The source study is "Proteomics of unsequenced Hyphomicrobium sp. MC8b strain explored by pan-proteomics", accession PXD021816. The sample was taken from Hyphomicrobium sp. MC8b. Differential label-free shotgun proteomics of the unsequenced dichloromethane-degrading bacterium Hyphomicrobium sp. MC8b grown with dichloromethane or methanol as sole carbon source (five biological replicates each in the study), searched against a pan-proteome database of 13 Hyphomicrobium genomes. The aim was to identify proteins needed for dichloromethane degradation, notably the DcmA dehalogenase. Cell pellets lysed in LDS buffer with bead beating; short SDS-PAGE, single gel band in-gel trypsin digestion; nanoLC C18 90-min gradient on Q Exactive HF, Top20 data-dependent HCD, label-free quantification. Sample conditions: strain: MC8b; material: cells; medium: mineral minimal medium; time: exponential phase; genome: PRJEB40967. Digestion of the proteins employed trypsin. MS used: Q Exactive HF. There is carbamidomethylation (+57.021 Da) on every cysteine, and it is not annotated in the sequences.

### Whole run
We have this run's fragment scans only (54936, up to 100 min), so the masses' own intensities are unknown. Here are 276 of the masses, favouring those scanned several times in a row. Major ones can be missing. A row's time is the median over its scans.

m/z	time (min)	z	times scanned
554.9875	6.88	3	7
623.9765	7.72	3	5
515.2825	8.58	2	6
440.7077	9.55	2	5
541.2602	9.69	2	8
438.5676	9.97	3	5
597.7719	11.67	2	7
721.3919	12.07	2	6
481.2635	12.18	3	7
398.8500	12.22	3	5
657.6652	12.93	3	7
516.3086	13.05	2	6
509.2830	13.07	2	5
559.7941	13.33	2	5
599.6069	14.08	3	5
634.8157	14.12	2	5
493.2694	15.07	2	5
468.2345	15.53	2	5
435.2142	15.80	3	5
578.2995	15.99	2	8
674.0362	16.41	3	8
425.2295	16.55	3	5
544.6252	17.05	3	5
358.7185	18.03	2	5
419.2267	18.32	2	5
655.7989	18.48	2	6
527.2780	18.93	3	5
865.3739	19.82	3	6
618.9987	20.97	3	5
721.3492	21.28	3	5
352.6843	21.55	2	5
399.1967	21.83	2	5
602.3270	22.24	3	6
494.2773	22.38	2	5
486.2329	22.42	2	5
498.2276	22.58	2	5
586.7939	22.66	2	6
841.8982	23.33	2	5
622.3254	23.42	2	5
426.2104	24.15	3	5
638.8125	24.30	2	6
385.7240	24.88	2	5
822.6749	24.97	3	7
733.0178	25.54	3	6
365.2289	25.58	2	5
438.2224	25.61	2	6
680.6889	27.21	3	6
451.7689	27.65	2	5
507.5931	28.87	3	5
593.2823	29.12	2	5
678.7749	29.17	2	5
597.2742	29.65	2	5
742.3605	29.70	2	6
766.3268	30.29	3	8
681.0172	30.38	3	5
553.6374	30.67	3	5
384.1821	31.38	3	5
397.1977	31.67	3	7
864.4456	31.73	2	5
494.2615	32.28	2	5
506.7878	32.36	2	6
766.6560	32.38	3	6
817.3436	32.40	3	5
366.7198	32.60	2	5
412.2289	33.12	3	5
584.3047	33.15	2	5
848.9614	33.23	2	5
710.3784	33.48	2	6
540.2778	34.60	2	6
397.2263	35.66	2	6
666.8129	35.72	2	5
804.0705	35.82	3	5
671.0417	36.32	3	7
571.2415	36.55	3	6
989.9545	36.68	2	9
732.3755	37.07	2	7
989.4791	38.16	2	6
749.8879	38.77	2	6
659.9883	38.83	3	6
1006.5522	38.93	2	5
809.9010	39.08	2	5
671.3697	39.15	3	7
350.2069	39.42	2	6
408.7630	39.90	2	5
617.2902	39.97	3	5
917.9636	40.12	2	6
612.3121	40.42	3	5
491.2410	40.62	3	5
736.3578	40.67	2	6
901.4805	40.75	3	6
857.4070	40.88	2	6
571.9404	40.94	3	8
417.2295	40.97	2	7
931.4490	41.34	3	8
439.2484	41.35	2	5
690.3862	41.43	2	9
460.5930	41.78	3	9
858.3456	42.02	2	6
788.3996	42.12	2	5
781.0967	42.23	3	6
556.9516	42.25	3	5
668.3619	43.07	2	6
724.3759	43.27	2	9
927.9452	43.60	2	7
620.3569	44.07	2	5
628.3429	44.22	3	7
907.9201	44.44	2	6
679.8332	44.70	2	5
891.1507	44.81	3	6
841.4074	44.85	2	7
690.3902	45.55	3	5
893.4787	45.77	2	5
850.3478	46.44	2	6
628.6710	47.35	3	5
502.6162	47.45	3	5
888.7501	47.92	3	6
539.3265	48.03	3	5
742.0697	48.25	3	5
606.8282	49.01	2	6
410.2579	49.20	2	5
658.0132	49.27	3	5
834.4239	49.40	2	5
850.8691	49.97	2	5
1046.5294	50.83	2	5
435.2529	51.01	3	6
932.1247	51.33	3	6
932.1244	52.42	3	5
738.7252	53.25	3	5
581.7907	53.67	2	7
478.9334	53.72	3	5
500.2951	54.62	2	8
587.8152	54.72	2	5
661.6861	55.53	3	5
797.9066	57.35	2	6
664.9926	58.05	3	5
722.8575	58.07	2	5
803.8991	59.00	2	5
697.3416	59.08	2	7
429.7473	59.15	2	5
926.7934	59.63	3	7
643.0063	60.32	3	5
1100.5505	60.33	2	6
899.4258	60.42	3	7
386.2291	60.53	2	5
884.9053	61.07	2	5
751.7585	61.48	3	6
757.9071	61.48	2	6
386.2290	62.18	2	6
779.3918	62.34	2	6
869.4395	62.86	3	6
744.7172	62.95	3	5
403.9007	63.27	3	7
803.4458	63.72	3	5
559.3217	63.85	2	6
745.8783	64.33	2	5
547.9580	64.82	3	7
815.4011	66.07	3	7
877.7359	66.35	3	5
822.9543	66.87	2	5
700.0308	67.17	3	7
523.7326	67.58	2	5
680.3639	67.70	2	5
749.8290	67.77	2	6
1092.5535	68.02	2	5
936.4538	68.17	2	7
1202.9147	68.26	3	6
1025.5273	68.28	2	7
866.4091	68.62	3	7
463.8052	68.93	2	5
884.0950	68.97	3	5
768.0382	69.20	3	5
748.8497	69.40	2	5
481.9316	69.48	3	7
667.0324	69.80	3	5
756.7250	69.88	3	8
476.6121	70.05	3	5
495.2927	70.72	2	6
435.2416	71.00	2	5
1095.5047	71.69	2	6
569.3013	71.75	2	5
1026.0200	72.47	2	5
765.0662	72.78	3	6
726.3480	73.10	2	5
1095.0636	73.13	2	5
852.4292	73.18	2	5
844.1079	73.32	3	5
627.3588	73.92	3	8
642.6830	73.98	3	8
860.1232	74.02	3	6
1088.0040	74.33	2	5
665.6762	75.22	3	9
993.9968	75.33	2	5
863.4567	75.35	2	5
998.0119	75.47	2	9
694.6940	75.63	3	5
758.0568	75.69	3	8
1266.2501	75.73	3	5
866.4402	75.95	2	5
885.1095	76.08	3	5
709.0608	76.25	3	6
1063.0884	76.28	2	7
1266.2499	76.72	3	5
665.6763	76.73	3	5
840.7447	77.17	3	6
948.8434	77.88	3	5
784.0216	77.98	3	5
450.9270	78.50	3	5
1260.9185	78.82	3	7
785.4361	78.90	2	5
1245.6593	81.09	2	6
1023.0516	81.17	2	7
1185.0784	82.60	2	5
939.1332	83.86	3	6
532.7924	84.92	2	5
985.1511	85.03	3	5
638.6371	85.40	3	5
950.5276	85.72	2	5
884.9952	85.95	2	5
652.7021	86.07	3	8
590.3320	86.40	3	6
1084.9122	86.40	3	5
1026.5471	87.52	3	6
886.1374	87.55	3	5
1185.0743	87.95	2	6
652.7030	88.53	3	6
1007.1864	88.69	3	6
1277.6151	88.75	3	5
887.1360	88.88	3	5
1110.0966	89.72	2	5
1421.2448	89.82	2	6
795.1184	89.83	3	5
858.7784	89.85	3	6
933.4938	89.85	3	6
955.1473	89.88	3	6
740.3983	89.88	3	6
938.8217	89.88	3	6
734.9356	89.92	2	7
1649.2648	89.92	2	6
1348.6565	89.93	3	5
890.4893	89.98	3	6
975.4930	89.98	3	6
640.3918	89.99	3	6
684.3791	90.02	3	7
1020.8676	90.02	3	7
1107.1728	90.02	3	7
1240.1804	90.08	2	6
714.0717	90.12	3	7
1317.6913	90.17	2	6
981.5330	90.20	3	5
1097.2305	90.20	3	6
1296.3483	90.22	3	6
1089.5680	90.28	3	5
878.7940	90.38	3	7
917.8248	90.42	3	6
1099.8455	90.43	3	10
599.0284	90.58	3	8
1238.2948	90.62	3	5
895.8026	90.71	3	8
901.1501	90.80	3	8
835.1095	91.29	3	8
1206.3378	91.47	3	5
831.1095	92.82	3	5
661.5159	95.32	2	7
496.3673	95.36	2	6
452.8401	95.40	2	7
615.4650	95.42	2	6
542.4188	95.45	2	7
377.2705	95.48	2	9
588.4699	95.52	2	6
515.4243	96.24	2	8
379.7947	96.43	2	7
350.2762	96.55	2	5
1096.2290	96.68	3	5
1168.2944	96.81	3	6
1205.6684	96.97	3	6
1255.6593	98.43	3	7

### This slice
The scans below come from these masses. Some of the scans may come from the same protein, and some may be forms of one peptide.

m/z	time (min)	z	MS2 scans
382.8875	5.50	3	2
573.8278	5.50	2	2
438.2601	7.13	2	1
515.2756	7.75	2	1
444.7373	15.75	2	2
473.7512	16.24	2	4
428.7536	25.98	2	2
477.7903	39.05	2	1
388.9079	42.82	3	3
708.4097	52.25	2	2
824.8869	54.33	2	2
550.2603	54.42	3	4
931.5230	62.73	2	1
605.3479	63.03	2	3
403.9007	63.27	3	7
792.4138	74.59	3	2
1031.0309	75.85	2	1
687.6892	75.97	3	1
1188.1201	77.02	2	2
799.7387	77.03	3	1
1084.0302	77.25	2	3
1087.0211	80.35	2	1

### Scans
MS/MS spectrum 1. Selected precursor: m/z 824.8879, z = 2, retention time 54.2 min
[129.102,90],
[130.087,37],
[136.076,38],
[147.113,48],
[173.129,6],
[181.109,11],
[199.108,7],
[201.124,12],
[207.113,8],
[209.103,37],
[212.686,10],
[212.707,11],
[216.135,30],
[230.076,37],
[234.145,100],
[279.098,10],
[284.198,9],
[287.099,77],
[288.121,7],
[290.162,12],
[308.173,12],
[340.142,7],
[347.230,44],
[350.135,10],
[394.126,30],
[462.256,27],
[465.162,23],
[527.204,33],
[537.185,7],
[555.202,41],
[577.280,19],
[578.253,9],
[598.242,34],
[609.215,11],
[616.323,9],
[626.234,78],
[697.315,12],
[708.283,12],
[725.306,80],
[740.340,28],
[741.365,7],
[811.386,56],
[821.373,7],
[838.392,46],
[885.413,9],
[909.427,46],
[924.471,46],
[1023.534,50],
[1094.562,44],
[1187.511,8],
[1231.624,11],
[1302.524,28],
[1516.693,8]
Peptide: DNGMHAVIAYDDLSK
Conf.: confident, 99%
Other possibilities: none close
Protein: ATP synthase subunit alpha (atpA, N0BI75, Hyphomicrobium denitrificans)
Peak assignments:
mz,ion
234.145,y_2
129.102,y_1-H2O
725.306,b_7
626.234,b_6
287.099,b_3
811.386,y_7
1023.534,y_9
147.113,y_1
924.471,y_8
909.427,b_9
838.392,b_8
1094.562,y_10
347.230,y_3
555.202,b_5
136.076,imm Y
230.076,b_2
130.087,y_1-NH3
209.103,internal HA
598.242,a_6
527.204,a_5
216.135,y_2-H2O
394.126,internal YDD
1302.524,b_12
740.340,y_6
462.256,y_4
465.162,internal AYDD
577.280,y_5
308.173,internal HAV
201.124,internal LS
708.283,b_7-NH3
1231.624,y_11
181.109,internal HA-CO
609.215,b_6-NH3
350.135,internal AYD
279.098,internal YD
284.198,internal AVI
616.323,y_11++
1516.693,y_14-NH3
1187.511,b_11
537.185,b_5-H2O
821.373,b_8-NH3
340.142,internal MHA
173.129,internal LS-CO

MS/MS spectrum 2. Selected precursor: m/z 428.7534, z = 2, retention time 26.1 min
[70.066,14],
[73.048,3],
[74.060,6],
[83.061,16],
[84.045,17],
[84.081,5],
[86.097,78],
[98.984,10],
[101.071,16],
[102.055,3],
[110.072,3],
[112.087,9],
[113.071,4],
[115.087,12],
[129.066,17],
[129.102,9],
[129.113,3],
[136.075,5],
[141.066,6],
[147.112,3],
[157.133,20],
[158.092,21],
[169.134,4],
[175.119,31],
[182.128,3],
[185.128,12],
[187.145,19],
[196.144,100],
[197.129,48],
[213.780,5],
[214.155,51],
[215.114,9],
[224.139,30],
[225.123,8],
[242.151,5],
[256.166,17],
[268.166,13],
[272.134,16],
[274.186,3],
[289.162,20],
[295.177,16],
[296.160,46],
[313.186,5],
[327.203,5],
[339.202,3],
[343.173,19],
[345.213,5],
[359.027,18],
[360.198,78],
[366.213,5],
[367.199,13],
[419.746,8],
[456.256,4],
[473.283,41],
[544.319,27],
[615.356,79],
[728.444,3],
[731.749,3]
Peptide: AGIAAINAR
Conf.: confident, 98%
Other possibilities: none close
Protein: ThiF family protein (SAMN04488557_1252, A0A1I7N444, Hyphomicrobium facile)
Peak assignments:
mz,ion
615.356,y_6
360.198,y_3
86.097,imm L/I
214.155,a_3
473.283,y_4
175.119,y_1
224.139,b_3-H2O
544.319,y_5
158.092,y_1-NH3
157.133,internal IA-CO
343.173,y_3-NH3
256.166,internal IAA
129.066,b_2
295.177,b_4-H2O
101.071,a_2
185.128,internal IA
112.087,imm R-NH3
419.746,precursor-H2O++
242.151,b_3
366.213,b_5-H2O
313.186,b_4
456.256,y_4-NH3
728.444,y_7
129.113,imm R

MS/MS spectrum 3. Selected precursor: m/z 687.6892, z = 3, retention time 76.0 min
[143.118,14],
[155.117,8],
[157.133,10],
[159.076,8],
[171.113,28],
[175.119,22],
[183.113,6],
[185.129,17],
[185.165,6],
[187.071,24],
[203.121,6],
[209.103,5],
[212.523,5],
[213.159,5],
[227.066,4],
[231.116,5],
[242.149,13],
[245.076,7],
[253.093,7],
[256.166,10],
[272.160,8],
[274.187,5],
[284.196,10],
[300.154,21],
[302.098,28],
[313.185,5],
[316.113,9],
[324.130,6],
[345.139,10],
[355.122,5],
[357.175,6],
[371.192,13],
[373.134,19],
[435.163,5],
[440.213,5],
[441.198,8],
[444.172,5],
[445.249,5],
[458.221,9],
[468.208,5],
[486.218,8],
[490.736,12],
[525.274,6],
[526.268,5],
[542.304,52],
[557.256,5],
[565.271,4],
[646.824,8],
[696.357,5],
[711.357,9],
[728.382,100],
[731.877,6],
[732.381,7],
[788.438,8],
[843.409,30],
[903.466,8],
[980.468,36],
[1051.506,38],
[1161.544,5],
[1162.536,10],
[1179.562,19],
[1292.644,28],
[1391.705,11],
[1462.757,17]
Peptide: IGEDAIAVLQAHDWPGNVR
Conf.: confident, 99%
Other possibilities: none close
Protein: Two-component system, NtrC family, nitrogen regulation response regulator NtrX (SAMN04488557_4015, A0A1I7NWG6, Hyphomicrobium facile)
Peak assignments:
mz,ion
728.382,y_6
542.304,y_5
1051.506,y_9
980.468,y_8
843.409,y_7
171.113,b_2
1292.644,y_11
302.098,internal GED
187.071,internal GE
175.119,y_1
300.154,b_3
373.134,internal GEDA
1179.562,y_10
1462.757,y_13
185.129,internal AI
143.118,a_2
242.149,internal LQ
371.192,internal DAIA
490.736,y_8++
1391.705,y_12
1162.536,y_10-NH3
284.196,internal IAV
157.133,internal AI-CO
256.166,internal AIA
711.357,y_6-NH3
458.221,a_5
316.113,internal EDA
272.160,a_3
159.076,internal GE-CO
646.824,y_11++
486.218,b_5
253.093,internal HD
245.076,internal ED
732.381,y_13++ iso1
525.274,y_5-NH3
731.877,y_13++
185.165,internal VL-CO
324.130,internal AHD
445.249,y_4
696.357,y_12++
213.159,internal VL
468.208,b_5-H2O
313.185,internal LQA
1161.544,y_10-H2O
274.187,y_2
209.103,internal AH
227.066,internal ED-H2O

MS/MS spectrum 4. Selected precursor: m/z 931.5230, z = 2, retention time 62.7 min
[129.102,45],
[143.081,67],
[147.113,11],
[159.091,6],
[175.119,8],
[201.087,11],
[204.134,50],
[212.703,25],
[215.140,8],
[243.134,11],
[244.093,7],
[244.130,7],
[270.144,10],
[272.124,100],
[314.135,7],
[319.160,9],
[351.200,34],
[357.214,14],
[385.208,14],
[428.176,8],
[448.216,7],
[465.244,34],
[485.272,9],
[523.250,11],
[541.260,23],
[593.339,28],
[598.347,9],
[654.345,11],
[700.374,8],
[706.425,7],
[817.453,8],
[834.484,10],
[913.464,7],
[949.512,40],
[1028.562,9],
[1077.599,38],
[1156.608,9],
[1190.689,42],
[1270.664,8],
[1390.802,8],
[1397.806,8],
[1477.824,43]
Peptide: AAEISSILKDQIKNFGK
Conf.: confident, 99%
Other possibilities: none close
Protein: ATP synthase subunit alpha (atpA, N0BI75, Hyphomicrobium denitrificans)
Peak assignments:
mz,ion
272.124,b_3
143.081,b_2
204.134,y_2
129.102,y_1-H2O
1477.824,y_13
1190.689,y_10
949.512,y_8
1077.599,y_9
465.244,y_4
351.200,y_3
593.339,y_5
541.260,b_6-H2O
385.208,b_4
357.214,a_4
243.134,internal EI
654.345,b_7-H2O
201.087,internal AE
147.113,y_1
834.484,y_7
485.272,internal LKDQ
1028.562,b_10
817.453,y_7-NH3
1390.802,y_12
215.140,internal EI-CO
1397.806,b_13
244.093,internal DQ
706.425,y_6
448.216,y_4-NH3
244.130,a_3

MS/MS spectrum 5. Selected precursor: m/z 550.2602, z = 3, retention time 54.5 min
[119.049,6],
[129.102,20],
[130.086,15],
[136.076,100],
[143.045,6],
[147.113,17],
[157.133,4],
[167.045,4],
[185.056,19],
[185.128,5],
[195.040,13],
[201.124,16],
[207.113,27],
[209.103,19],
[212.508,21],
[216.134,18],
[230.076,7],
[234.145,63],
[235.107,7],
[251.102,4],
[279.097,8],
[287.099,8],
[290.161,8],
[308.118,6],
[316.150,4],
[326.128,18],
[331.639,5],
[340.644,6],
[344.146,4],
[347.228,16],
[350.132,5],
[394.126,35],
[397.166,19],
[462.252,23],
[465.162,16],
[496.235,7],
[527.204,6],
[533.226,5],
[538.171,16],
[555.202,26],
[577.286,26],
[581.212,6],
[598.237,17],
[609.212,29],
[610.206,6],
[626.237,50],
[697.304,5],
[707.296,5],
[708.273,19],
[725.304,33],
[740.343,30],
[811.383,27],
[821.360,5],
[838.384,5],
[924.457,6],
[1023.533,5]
Same neutral mass as scan 1, at another charge and at about the same time. Shared peaks include scan 1's y_2, y_3, y_4, y_5, y_6, y_7, y_8 and y_9.
Peptide: DNGMHAVIAYDDLSK
Conf.: confident, 99%
Other possibilities: none close
Protein: ATP synthase subunit alpha (atpA, N0BI75, Hyphomicrobium denitrificans)
Peak assignments:
mz,ion
136.076,imm Y
234.145,y_2
626.237,b_6
394.126,internal YDD
725.304,b_7
740.343,y_6
609.212,b_6-NH3
811.383,y_7
207.113,internal AY-CO
577.286,y_5
555.202,b_5
462.252,y_4
129.102,y_1-H2O
397.166,internal GMHA
708.273,b_7-NH3
209.103,internal HA
216.134,y_2-H2O
326.128,internal GMH
147.113,y_1
598.237,a_6
538.171,b_5-NH3
465.162,internal AYDD
201.124,internal LS
347.228,y_3
130.086,y_1-NH3
279.097,internal YD
287.099,b_3
235.107,internal AY
230.076,b_2
924.457,y_8
527.204,a_5
1023.533,y_9
350.132,internal AYD
697.304,a_7
185.128,internal IA
707.296,b_7-H2O
838.384,b_8
821.360,b_8-NH3
251.102,internal YD-CO
344.146,internal DDL
316.150,internal DLS
157.133,internal IA-CO

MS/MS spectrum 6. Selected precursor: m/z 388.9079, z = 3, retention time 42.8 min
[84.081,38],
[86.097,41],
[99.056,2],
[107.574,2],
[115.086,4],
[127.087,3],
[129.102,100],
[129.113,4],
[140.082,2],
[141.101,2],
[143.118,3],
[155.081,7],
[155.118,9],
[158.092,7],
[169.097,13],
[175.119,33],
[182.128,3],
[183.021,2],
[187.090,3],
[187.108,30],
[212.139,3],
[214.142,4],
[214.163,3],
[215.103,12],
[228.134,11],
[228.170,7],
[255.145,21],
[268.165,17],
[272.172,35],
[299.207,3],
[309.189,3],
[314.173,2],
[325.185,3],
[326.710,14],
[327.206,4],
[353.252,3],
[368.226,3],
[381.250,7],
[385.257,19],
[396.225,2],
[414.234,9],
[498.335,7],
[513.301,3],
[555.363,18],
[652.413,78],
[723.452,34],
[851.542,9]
Peptide: VDVKAPGILPR
Conf.: confident, 99%
Other possibilities: none close
Protein: ATP synthase subunit alpha (atpA, N0BI75, Hyphomicrobium denitrificans)
Peak assignments:
mz,ion
652.413,y_6
86.097,imm L/I
84.081,imm K-NH3
272.172,y_2
723.452,y_7
175.119,y_1
187.108,a_2
255.145,y_2-NH3
385.257,y_3
555.363,y_5
268.165,internal PGI
326.710,y_6++
169.097,internal AP
215.103,b_2
414.234,internal DVKA
851.542,y_8
381.250,internal PGIL
155.081,internal PG
228.170,internal VK
498.335,y_4
158.092,y_1-NH3
129.113,imm R
299.207,internal VKA
368.226,y_3-NH3
127.087,internal PG-CO
513.301,b_5
325.185,b_7-H2O++
314.173,b_3
141.101,internal AP-CO

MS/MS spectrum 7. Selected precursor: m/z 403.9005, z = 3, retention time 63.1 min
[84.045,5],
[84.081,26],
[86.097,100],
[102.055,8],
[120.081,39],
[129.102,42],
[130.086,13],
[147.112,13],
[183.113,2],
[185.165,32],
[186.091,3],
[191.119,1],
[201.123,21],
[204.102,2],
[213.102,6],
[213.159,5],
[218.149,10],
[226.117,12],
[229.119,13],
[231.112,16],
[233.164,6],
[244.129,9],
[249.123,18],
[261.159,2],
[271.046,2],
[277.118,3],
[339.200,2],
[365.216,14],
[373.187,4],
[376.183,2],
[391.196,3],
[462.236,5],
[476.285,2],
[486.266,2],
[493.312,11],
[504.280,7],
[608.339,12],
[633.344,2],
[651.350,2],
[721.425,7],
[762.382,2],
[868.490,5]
Peptide: LVEFLDKFAK
Conf.: confident, 99%
Other possibilities: none close
Protein: a variant or close relative of ATP synthase subunit alpha (atpA, N0BI75, Hyphomicrobium denitrificans)
Peak assignments:
mz,ion
86.097,imm L/I
129.102,y_1-H2O
120.081,imm F
185.165,a_2
84.081,imm K-NH3
201.123,y_2-NH3
249.123,internal EF-CO
365.216,y_3
147.112,y_1
130.086,y_1-NH3
229.119,internal VE
608.339,y_5
493.312,y_4
218.149,y_2
244.129,internal DK
102.055,imm E
721.425,y_6
504.280,internal FLDK
233.164,internal FL-CO
84.045,imm E-H2O
213.159,b_2
868.490,y_7
462.236,internal DKFA
391.196,internal DKF
277.118,internal EF
476.285,y_4-NH3
261.159,internal FL
376.183,internal VEF
183.113,y_3++

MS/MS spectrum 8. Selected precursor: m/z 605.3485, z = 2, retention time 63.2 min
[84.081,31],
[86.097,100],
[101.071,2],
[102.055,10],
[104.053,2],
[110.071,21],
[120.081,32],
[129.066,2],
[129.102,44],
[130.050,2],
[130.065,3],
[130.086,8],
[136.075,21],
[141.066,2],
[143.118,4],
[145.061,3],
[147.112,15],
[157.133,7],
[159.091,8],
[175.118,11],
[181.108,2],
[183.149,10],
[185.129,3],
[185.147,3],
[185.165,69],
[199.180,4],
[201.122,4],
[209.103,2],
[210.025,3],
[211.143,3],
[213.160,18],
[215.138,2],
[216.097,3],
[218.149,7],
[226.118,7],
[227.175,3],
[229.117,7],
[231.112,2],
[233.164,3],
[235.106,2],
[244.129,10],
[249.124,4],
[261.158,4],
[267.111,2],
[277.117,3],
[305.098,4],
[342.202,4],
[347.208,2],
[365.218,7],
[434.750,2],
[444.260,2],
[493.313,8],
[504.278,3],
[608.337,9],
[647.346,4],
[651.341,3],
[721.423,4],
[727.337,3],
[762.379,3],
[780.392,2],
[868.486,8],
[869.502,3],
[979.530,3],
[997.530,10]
Same neutral mass as scan 7, at another charge and at about the same time. Recurring here: that scan's b_2, y_1, y_2, y_3, y_4, y_5, y_6 and y_7.
Peptide: LVEFLDKFAK
Conf.: confident, 99%
Other possibilities: none close
Protein: a variant or close relative of ATP synthase subunit alpha (atpA, N0BI75, Hyphomicrobium denitrificans)
Peak assignments:
mz,ion
86.097,imm L/I
185.165,a_2
129.102,y_1-H2O
120.081,imm F
84.081,imm K-NH3
213.160,b_2
147.112,y_1
997.530,y_8
102.055,imm E
244.129,internal DK
608.337,y_5
130.086,y_1-NH3
493.313,y_4
868.486,y_7
229.117,internal VE
218.149,y_2
365.218,y_3
249.124,internal EF-CO
721.423,y_6
342.202,b_3
261.158,internal FL
201.122,y_2-NH3
277.117,internal EF
233.164,internal FL-CO
504.278,internal FLDK
979.530,y_8-H2O
347.208,y_3-H2O
434.750,y_7++

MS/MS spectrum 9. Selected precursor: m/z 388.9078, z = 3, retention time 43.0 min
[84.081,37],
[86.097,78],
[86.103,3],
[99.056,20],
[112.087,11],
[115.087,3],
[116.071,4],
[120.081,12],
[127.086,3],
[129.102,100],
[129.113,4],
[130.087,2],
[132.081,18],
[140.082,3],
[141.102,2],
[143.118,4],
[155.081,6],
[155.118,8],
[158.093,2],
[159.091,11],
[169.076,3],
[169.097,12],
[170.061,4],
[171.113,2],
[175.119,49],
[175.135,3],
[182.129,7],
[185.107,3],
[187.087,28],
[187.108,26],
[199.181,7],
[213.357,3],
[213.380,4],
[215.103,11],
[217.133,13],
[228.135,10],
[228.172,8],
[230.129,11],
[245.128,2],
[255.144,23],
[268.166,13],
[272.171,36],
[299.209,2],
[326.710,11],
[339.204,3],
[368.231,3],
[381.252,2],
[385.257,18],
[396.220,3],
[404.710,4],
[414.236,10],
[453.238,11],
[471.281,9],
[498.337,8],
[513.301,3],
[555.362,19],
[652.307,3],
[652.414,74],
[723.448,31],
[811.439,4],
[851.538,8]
The same precursor as scan 6 and at about the same time. The peaks in common include scan 6's y_2, y_3, y_4, y_5, y_6, y_6++, y_7 and y_8.
Peptide: VDVKAPGILPR
Conf.: confident, 99%
Other possibilities: none close
Protein: ATP synthase subunit alpha (atpA, N0BI75, Hyphomicrobium denitrificans)
Peak assignments:
mz,ion
86.097,imm L/I
652.414,y_6
175.119,y_1
84.081,imm K-NH3
272.171,y_2
723.448,y_7
187.108,a_2
255.144,y_2-NH3
555.362,y_5
385.257,y_3
268.166,internal PGI
169.097,internal AP
112.087,imm R-NH3
215.103,b_2
326.710,y_6++
414.236,internal DVKA
228.172,internal VK
498.337,y_4
851.538,y_8
155.081,internal PG
143.118,internal GI-CO
129.113,imm R
513.301,b_5
368.231,y_3-NH3
127.086,internal PG-CO
339.204,internal APGI
299.209,internal VKA
158.093,y_1-NH3
141.102,internal AP-CO
171.113,internal GI
381.252,internal PGIL

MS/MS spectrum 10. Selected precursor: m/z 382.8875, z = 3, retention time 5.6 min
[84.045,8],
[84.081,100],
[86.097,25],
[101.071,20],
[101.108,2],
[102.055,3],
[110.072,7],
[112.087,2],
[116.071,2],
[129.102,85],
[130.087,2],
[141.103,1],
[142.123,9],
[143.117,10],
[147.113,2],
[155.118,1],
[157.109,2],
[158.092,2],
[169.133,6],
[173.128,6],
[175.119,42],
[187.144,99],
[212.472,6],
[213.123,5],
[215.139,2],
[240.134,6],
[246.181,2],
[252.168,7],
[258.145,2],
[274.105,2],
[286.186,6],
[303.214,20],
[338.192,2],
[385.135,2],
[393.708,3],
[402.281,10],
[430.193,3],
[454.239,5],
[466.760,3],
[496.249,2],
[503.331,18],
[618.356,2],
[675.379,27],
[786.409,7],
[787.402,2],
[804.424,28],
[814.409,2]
Peptide: TIKEGDTVKR
Conf.: confident, 99%
Other possibilities: none close
Protein: ATP synthase subunit alpha (atpA, N0BI75, Hyphomicrobium denitrificans)
Peak assignments:
mz,ion
84.081,imm K-NH3
187.144,a_2
175.119,y_1
804.424,y_7
675.379,y_6
86.097,imm L/I
303.214,y_2
503.331,y_4
402.281,y_3
84.045,imm E-H2O
252.168,y_4++
786.409,y_7-H2O
286.186,y_2-NH3
240.134,internal KE-H2O
466.760,y_8++
102.055,imm E
393.708,y_7-H2O++
430.193,internal KEGD
787.402,y_7-NH3
101.108,imm K
158.092,y_1-NH3
215.139,b_2
338.192,y_6++
112.087,imm R-NH3
258.145,internal KE
618.356,y_5
274.105,internal GDT
157.109,y_1-H2O

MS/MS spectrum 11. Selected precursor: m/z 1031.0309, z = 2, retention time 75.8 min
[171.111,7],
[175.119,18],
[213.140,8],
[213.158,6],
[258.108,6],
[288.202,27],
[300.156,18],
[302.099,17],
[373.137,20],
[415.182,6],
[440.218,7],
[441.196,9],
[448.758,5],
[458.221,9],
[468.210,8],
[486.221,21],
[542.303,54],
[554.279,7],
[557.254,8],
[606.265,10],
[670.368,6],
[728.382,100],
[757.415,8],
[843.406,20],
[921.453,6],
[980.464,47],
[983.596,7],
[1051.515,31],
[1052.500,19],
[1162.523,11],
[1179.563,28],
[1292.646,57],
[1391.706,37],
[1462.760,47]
The same neutral mass as scan 3, at another charge and at about the same time. Shared peaks include that scan's y_6, y_7, y_8, y_9, y_10, y_11, y_12 and y_13.
Peptide: IGEDAIAVLQAHDWPGNVR
Conf.: confident, 99%
Other possibilities: none close
Protein: Two-component system, NtrC family, nitrogen regulation response regulator NtrX (SAMN04488557_4015, A0A1I7NWG6, Hyphomicrobium facile)
Peak assignments:
mz,ion
728.382,y_6
1292.646,y_11
542.303,y_5
980.464,y_8
1462.760,y_13
1391.706,y_12
1051.515,y_9
1179.563,y_10
486.221,b_5
373.137,internal GEDA
843.406,y_7
300.156,b_3
175.119,y_1
302.099,internal GED
1162.523,y_10-NH3
458.221,a_5
468.210,b_5-H2O
171.111,b_2
415.182,b_4
213.158,internal VL

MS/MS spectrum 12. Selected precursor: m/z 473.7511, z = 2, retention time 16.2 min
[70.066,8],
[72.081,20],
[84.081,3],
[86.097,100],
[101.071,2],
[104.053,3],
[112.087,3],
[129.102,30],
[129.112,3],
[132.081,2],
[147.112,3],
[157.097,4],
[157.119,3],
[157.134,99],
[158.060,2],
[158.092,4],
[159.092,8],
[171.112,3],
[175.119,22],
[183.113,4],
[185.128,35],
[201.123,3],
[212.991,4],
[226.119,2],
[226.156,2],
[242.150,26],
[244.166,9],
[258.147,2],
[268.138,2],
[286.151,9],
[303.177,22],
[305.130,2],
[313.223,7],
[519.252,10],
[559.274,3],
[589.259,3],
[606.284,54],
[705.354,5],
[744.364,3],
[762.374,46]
Peptide: ALGVSSEQR
Conf.: confident, 99%
Other possibilities: none close
Protein: Two-component system, NtrC family, nitrogen regulation response regulator NtrX (SAMN04488557_4015, A0A1I7NWG6, Hyphomicrobium facile)
Peak assignments:
mz,ion
86.097,imm L/I
157.134,a_2
606.284,y_5
762.374,y_7
185.128,b_2
129.102,internal GV-CO
242.150,b_3
303.177,y_2
175.119,y_1
72.081,imm V
519.252,y_4
286.151,y_2-NH3
705.354,y_6
158.092,y_1-NH3
157.097,internal GV
589.259,y_5-NH3
171.112,internal LG
744.364,y_7-H2O
112.087,imm R-NH3
129.112,imm R
101.071,imm Q

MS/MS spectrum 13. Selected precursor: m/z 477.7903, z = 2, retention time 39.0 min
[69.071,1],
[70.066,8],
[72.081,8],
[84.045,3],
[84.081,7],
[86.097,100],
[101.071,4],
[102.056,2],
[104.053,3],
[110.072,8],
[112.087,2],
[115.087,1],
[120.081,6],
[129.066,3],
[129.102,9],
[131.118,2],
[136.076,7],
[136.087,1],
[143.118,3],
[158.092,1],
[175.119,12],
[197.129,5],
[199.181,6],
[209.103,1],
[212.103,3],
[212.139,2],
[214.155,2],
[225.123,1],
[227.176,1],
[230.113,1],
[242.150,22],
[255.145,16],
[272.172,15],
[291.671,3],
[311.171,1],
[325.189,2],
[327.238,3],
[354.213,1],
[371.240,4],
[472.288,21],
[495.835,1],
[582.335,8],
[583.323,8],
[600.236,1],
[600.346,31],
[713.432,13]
Peptide: AGLIQTVPR
Conf.: confident, 99%
Other possibilities: none close
Protein: Glucans biosynthesis glucosyltransferase H (SAMN04488557_3723, A0A1I7NV64, Hyphomicrobium facile)
Peak assignments:
mz,ion
86.097,imm L/I
600.346,y_5
242.150,b_3
472.288,y_4
255.145,y_2-NH3
272.172,y_2
713.432,y_6
175.119,y_1
582.335,y_5-H2O
583.323,y_5-NH3
72.081,imm V
70.066,imm P
199.181,internal LI-CO
197.129,internal VP
101.071,a_2
371.240,y_3
212.103,internal QT-H2O
291.671,y_5-H2O++
84.045,imm Q-NH3
129.066,b_2
112.087,imm R-NH3
214.155,a_3
158.092,y_1-NH3
230.113,internal QT
354.213,y_3-NH3
227.176,internal LI

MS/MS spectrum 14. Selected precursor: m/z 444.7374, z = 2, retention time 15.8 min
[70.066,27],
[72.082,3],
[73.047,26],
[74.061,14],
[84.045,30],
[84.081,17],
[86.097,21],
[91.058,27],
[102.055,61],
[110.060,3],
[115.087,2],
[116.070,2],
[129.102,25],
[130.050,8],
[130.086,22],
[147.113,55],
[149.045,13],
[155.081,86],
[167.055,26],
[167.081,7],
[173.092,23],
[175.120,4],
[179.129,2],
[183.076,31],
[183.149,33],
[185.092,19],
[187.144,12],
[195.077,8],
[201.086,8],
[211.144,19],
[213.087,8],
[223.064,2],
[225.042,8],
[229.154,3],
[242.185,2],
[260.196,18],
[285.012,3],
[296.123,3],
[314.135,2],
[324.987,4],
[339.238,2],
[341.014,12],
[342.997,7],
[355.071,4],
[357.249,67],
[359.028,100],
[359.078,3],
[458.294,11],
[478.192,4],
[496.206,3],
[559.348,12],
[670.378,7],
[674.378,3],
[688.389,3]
Peptide: AEEADIIK
Conf.: tentative, 60%
Other possibilities: something else - tentative, 40%
Peak assignments:
mz,ion
102.055,imm E
147.113,y_1
183.076,b_2-H2O
84.045,imm E-H2O
129.102,y_1-H2O
173.092,a_2
130.086,y_1-NH3
86.097,imm L/I
260.196,y_2
84.081,imm K-NH3
559.348,y_5
201.086,b_2
670.378,y_6-H2O
688.389,y_6
242.185,y_2-H2O

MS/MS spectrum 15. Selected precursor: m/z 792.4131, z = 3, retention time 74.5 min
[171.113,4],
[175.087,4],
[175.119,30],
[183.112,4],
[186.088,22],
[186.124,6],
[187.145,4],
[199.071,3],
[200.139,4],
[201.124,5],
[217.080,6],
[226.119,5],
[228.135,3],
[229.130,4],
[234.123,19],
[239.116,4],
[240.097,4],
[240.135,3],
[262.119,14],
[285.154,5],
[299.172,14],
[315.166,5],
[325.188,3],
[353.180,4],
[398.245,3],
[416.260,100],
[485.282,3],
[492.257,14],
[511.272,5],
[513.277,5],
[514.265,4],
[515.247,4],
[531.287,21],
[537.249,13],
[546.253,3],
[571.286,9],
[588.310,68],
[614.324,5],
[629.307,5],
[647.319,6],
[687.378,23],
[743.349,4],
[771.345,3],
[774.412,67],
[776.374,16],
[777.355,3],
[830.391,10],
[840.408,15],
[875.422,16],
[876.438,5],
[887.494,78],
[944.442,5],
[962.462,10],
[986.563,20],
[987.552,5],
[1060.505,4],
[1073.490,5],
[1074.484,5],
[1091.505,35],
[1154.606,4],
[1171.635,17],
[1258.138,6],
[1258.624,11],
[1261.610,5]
Peptide: NFGKEAEVSEIGQVLSVGDGIAR
Conf.: confident, 99%
Other possibilities: none close
Protein: ATP synthase subunit alpha (atpA, N0BI75, Hyphomicrobium denitrificans)
Peak assignments:
mz,ion
416.260,y_4
887.494,y_9
588.310,y_6
774.412,y_8
1091.505,b_10
175.119,y_1
687.378,y_7
186.088,internal GQ
531.287,y_5
986.563,y_10
234.123,a_2
1171.635,y_12
875.422,b_8
299.172,internal IGQ
262.119,b_2
537.249,b_10-H2O++
962.462,b_9
571.286,y_6-NH3
186.124,internal GK
647.319,b_6
217.080,internal SE
1074.484,b_10-NH3
513.277,y_5-H2O
1073.490,b_10-H2O
944.442,b_9-H2O
629.307,b_6-H2O
285.154,internal GQV
201.124,internal LS
1261.610,b_12
315.166,internal GKE
229.130,y_2-NH3
200.139,internal QV-CO
514.265,y_5-NH3
1154.606,y_12-NH3
183.112,internal LS-H2O
171.113,internal IG
546.253,b_10++
199.071,internal SE-H2O
228.135,internal QV

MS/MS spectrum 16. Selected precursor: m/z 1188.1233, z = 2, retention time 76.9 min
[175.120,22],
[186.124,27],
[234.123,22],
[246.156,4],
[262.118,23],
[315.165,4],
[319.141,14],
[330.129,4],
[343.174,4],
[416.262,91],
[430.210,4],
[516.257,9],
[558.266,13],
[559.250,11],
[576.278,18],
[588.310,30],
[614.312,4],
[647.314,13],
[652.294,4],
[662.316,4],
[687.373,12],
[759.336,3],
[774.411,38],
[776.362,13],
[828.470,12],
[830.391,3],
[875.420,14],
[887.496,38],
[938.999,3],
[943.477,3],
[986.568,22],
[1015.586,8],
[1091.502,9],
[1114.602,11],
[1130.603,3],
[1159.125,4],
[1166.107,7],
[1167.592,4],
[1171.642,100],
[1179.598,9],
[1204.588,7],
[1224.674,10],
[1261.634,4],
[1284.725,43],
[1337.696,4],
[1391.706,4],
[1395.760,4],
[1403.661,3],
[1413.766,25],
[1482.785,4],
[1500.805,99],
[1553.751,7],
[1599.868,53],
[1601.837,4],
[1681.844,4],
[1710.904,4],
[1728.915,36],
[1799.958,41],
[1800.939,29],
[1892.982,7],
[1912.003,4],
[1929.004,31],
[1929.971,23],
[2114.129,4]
The same neutral mass as scan 15, at another charge, but 2 min later. Recurring here: that scan's y_1, y_4, y_6, y_7, y_8, y_9, y_10 and y_12.
Peptide: NFGKEAEVSEIGQVLSVGDGIAR
Conf.: fairly confident, 90%
Other possibilities: none close
Protein: ATP synthase subunit alpha (atpA, N0BI75, Hyphomicrobium denitrificans)
Peak assignments:
mz,ion
1171.642,y_12
1500.805,y_15
416.262,y_4
1599.868,y_16
1284.725,y_13
1799.958,y_18
887.496,y_9
774.411,y_8
1728.915,y_17
1929.004,y_19
588.310,y_6
186.124,internal GK
1413.766,y_14
262.118,b_2
175.120,y_1
986.568,y_10
234.123,a_2
576.278,b_5
319.141,b_3
875.420,b_8
647.314,b_6
776.362,b_7
558.266,b_5-H2O
687.373,y_7
559.250,b_5-NH3
1179.598,precursor-NH3++
1091.502,b_10
1204.588,b_11
1710.904,y_17-H2O
430.210,b_4-NH3
1482.785,y_15-H2O
1395.760,y_14-H2O
330.129,internal EAE
1601.837,b_15
315.165,internal GKE
246.156,y_2
2114.129,y_21
759.336,b_7-NH3

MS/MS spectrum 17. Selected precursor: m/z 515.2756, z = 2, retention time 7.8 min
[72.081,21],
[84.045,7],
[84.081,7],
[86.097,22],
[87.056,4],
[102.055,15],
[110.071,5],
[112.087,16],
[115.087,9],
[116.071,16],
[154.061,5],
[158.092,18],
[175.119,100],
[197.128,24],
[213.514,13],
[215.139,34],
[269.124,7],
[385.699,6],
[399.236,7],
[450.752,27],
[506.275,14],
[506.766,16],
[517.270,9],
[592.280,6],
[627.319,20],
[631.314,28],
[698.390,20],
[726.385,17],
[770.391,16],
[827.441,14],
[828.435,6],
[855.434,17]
Peptide: ELRNNVER
Conf.: confident, 99%
Other possibilities: none close
Protein: Two-component system, NtrC family, nitrogen regulation response regulator NtrX (SAMN04488557_4015, A0A1I7NWG6, Hyphomicrobium facile)
Peak assignments:
mz,ion
175.119,y_1
215.139,a_2
631.314,y_5
450.752,y_7++
86.097,imm L/I
72.081,imm V
698.390,a_6
627.319,b_5
158.092,y_1-NH3
855.434,b_7
726.385,b_6
112.087,imm R-NH3
506.766,precursor-NH3++
770.391,y_6-NH3
102.055,a_1
506.275,precursor-H2O++
517.270,y_4
399.236,b_3
84.045,imm E-H2O
385.699,y_6-NH3++
87.056,imm N

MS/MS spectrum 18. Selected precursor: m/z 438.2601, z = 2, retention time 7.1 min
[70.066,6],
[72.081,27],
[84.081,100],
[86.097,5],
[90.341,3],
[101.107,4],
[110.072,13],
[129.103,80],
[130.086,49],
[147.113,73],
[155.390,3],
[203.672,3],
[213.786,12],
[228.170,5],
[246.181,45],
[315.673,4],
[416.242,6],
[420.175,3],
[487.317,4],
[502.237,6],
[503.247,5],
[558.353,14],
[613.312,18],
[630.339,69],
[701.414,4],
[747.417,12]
Peptide: KMRVDVK
Conf.: fairly confident, 95%
Other possibilities: none close
Protein: ATP synthase subunit alpha (atpA, N0BI75, Hyphomicrobium denitrificans)
Peak assignments:
mz,ion
84.081,imm K-NH3
129.103,y_1-H2O
147.113,y_1
630.339,b_5
130.086,y_1-NH3
246.181,y_2
72.081,imm V
613.312,b_5-NH3
747.417,y_6
416.242,b_3
228.170,y_2-H2O
315.673,b_5++
101.107,a_1

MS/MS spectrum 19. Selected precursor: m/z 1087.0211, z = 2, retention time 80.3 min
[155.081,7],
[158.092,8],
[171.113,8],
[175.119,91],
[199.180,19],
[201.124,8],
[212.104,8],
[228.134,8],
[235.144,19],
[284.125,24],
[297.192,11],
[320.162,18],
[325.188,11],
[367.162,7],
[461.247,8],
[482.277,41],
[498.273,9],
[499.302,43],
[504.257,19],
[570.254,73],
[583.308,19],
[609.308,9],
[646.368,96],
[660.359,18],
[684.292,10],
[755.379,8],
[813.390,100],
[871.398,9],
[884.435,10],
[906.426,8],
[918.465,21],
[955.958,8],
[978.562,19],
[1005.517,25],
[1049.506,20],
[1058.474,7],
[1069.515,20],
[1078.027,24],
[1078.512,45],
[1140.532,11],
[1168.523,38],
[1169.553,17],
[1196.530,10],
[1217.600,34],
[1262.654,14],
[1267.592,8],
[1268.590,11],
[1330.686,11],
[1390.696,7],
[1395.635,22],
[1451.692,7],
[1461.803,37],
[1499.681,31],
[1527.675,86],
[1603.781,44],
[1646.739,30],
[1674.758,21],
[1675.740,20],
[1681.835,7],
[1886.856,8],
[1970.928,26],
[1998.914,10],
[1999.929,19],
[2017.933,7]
Peptide: VYGLDNVQAGEMVEFPGGIR with a sodium ion in place of a proton (+21.982 Da) (unlocalised)
Conf.: tentative, 40%
Other possibilities: something else - tentative, 60%
Protein: ATP synthase subunit alpha (atpA, N0BI75, Hyphomicrobium denitrificans), if the peptide is right
Peak assignments:
mz,ion
646.368,y_6
175.119,y_1
1527.675,b_14
570.254,b_5
1078.512,precursor-NH3++
1603.781,y_15
499.302,y_5
482.277,y_5-NH3
1168.523,b_11
1499.681,a_14
1970.928,a_19
1005.517,y_9
1078.027,precursor-H2O++
1674.758,b_15
1999.929,b_19 iso1
235.144,a_2
320.162,b_3
1140.532,a_11
325.188,internal PGGI
1998.914,b_19
684.292,b_6
955.958,y_18++
228.134,internal VQ
158.092,y_1-NH3
212.104,internal PGG
171.113,internal GL
1390.696,y_13
155.081,internal PG

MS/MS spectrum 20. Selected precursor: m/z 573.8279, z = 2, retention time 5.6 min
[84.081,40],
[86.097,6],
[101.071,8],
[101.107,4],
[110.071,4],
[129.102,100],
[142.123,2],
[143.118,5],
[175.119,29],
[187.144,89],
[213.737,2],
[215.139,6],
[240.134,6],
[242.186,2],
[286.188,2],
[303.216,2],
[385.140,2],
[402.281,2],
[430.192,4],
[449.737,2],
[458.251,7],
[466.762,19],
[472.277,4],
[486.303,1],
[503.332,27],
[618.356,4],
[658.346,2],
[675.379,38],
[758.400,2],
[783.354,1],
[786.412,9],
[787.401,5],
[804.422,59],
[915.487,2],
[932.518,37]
The same neutral mass as scan 10, at another charge and at about the same time. The peaks in common include scan 10's y_1, y_2, y_3, y_4, y_5, y_6, y_7 and y_8++.
Peptide: TIKEGDTVKR
Conf.: confident, 99%
Other possibilities: none close
Protein: ATP synthase subunit alpha (atpA, N0BI75, Hyphomicrobium denitrificans)
Peak assignments:
mz,ion
187.144,a_2
804.422,y_7
84.081,imm K-NH3
675.379,y_6
932.518,y_8
175.119,y_1
503.332,y_4
466.762,y_8++
786.412,y_7-H2O
458.251,y_8-NH3++
86.097,imm L/I
215.139,b_2
787.401,y_7-NH3
618.356,y_5
430.192,internal KEGD
472.277,b_4
101.107,imm K
242.186,internal IK
402.281,y_3
915.487,y_8-NH3
303.216,y_2
286.188,y_2-NH3
486.303,y_4-NH3

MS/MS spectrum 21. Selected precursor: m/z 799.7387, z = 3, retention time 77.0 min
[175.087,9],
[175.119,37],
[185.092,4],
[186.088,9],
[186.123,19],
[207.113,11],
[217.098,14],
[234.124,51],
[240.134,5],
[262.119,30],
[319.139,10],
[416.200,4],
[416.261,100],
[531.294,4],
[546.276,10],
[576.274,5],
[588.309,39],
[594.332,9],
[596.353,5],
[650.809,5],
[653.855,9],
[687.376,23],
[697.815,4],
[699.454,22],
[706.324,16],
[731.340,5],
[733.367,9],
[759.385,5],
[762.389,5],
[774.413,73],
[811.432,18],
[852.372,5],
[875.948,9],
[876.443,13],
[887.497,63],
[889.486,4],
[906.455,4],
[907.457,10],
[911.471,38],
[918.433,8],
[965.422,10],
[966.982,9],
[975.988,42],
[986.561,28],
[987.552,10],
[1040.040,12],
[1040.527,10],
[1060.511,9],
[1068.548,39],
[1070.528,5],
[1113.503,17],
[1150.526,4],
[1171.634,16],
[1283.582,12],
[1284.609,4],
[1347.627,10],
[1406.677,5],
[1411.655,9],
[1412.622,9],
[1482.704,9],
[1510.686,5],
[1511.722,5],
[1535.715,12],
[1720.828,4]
Compared with scan 16, this peptide measures about 21.96 Da heavier. The peaks in common include scan 16's y_1, y_4, y_6, y_7, y_8, y_9, y_10 and y_12.
Peptide: NFGKEAEVSEIGQVLSVGDGIAR with a sodium ion in place of a proton (+21.982 Da) (unlocalised)
Conf.: fairly confident, 90%
Other possibilities: none close
Protein: ATP synthase subunit alpha (atpA, N0BI75, Hyphomicrobium denitrificans)
Peak assignments:
mz,ion
416.261,y_4
774.413,y_8
887.497,y_9
234.124,a_2
975.988,y_19++
1068.548,y_21++
588.309,y_6
911.471,y_18++
175.119,y_1
262.119,b_2
986.561,y_10
687.376,y_7
186.123,internal GK
811.432,y_16++
1113.503,b_10
706.324,b_13++
1171.634,y_12
876.443,y_17++ iso1
1040.040,y_20++
1283.582,b_12
319.139,b_3
875.948,y_17++
186.088,internal GQ
1411.655,b_13
966.982,y_19-H2O++
576.274,b_5
1510.686,b_14
531.294,y_5
697.815,b_13-NH3++

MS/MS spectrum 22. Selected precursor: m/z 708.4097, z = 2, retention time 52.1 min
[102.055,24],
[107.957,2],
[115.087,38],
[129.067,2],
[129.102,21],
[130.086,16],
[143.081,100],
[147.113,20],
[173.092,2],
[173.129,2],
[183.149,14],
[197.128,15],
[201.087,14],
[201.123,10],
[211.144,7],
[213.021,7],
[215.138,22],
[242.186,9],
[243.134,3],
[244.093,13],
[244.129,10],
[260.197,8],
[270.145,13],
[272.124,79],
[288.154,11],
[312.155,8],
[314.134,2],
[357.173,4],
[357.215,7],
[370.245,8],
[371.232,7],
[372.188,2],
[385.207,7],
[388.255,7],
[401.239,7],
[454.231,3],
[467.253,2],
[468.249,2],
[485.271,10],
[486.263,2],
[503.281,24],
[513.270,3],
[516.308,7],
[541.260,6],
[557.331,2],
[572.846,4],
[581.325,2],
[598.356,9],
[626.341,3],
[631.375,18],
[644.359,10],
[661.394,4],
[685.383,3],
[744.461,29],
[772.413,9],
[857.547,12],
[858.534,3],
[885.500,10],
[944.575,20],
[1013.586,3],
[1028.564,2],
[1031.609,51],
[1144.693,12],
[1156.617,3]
Compared with scan 4, the neutral mass is about 446.23 Da lighter. Recurring here: scan 4's b_2, b_3, b_4, b_10 and y_1. Moved by the same mass: that scan's y_6 to 260.197 (y_2 here), y_7 to 388.255 (y_3 here), y_8 to 503.281 (y_4 here), y_9 to 631.375 (y_5 here), y_10 to 744.461 (y_6 here).
Peptide: AAEISSILKDQIK
Conf.: confident, 99%
Other possibilities: none close
Protein: ATP synthase subunit alpha (atpA, N0BI75, Hyphomicrobium denitrificans)
Peak assignments:
mz,ion
143.081,b_2
272.124,b_3
1031.609,y_9
115.087,a_2
744.461,y_6
102.055,imm E
503.281,y_4
215.138,internal EI-CO
129.102,y_1-H2O
147.113,y_1
944.575,y_8
631.375,y_5
130.086,y_1-NH3
201.087,internal AE
244.093,internal DQ
270.145,internal ISS-H2O
857.547,y_7
1144.693,y_10
288.154,internal ISS
244.129,a_3
485.271,y_4-H2O
201.123,internal IS
242.186,y_2-H2O
260.197,y_2
370.245,y_3-H2O
371.232,y_3-NH3
388.255,y_3
516.308,y_9++
357.215,a_4
385.207,b_4
401.239,internal ISSI
541.260,b_6-H2O
572.846,y_10++
454.231,b_5-H2O
243.134,internal EI
1156.617,b_11
173.129,internal IS-CO
372.188,internal KDQ
173.092,internal AE-CO
1028.564,b_10

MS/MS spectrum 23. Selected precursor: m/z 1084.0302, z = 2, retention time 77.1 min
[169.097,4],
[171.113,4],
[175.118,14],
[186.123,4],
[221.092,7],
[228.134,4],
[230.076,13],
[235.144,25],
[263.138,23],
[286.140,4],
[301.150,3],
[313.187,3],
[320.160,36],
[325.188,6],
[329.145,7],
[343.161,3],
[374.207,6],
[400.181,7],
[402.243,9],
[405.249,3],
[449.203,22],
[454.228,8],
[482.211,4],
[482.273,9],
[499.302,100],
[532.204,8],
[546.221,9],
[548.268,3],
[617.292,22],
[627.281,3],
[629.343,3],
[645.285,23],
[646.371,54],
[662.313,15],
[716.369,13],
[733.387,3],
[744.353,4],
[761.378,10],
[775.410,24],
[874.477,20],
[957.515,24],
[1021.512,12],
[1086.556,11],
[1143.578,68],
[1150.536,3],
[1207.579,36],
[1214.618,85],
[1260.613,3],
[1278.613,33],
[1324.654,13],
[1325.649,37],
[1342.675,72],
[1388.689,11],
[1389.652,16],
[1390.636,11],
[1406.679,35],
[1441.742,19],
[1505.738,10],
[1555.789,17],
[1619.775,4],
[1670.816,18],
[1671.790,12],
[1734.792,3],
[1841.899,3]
Peptide: VYGLDNVQAGEM(+15.99)VEFPGGIR
Conf.: confident, 99%
Other possibilities: none close
Protein: ATP synthase subunit alpha (atpA, N0BI75, Hyphomicrobium denitrificans)
Peak assignments:
mz,ion
499.302,y_5
1214.618,y_12-CH4SO
1342.675,y_13-CH4SO
1143.578,y_11-CH4SO
646.371,y_6
320.160,b_3
1207.579,y_11
1406.679,y_13
1278.613,y_12
235.144,a_2
957.515,y_9-CH4SO
775.410,y_7
263.138,b_2
645.285,b_6-NH3
449.203,internal YGLD
874.477,y_8
1441.742,y_14-CH4SO
1670.816,y_16-CH4SO
1555.789,y_15-CH4SO
1389.652,y_13-NH3
662.313,b_6
175.118,y_1
230.076,internal DN
1021.512,y_9
1086.556,y_10-CH4SO
1505.738,y_14
761.378,b_7
482.273,y_5-NH3
402.243,y_4
221.092,internal YG
329.145,internal DNV
400.181,internal GLDN
325.188,internal PGGI
171.113,internal GL
1619.775,y_15
744.353,b_7-NH3
286.140,internal GLD
228.134,internal VQ
733.387,a_7
1734.792,y_16
343.161,internal LDN
548.268,b_5
1260.613,y_12-H2O
629.343,y_6-NH3
1150.536,y_10

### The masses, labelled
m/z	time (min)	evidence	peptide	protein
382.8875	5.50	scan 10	TIKEGDTVKR	atpA
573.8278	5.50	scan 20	TIKEGDTVKR	atpA
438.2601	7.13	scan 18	KMRVDVK	atpA
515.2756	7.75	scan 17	ELRNNVER	Two-component system, NtrC family, nitrogen regulation response regulator NtrX (A0A1I7NWG6)
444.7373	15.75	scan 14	AEEADIIK (uncertain)	-
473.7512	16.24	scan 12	ALGVSSEQR	Two-component system, NtrC family, nitrogen regulation response regulator NtrX (A0A1I7NWG6)
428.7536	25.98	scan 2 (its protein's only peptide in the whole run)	AGIAAINAR	ThiF family protein (A0A1I7N444) (rests on one peptide)
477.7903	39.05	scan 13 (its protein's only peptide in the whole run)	AGLIQTVPR	Glucans biosynthesis glucosyltransferase H (A0A1I7NV64) (rests on one peptide)
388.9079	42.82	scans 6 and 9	VDVKAPGILPR	atpA
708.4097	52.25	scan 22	AAEISSILKDQIK	atpA
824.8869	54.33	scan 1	DNGMHAVIAYDDLSK	atpA
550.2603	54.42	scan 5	DNGMHAVIAYDDLSK	atpA
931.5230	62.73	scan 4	AAEISSILKDQIKNFGK	atpA
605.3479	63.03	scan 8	LVEFLDKFAK	a variant or close relative of atpA
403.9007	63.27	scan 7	LVEFLDKFAK	a variant or close relative of atpA
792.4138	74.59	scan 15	NFGKEAEVSEIGQVLSVGDGIAR	atpA
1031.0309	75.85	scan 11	IGEDAIAVLQAHDWPGNVR	Two-component system, NtrC family, nitrogen regulation response regulator NtrX (A0A1I7NWG6)
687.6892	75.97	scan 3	IGEDAIAVLQAHDWPGNVR	Two-component system, NtrC family, nitrogen regulation response regulator NtrX (A0A1I7NWG6)
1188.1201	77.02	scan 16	NFGKEAEVSEIGQVLSVGDGIAR	atpA
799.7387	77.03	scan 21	NFGKEAEVSEIGQVLSVGDGIAR with a sodium ion in place of a proton (+21.982 Da); the site is not settled	atpA
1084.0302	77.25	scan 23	VYGLDNVQAGEM(+15.99)VEFPGGIR	atpA
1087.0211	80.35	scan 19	VYGLDNVQAGEMVEFPGGIR and a sodium ion in place of a proton (+21.982 Da), position not fixed by the fragments (only a guess)	atpA, if the peptide is right

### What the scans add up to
- Scans 1, 4, 5, 6, 7, 8, 9, 10, 15, 16, 18, 20, 21, 22 and 23: 9 peptides of ATP synthase subunit alpha (atpA, N0BI75, Hyphomicrobium denitrificans) or of its close relatives. Scan 19 may belong here too.
- Scans 3, 11, 12 and 17: 3 peptides of Two-component system, NtrC family, nitrogen regulation response regulator NtrX (SAMN04488557_4015, A0A1I7NWG6, Hyphomicrobium facile). These scans cover residues 339-365 and 450-458 of its 466 residues.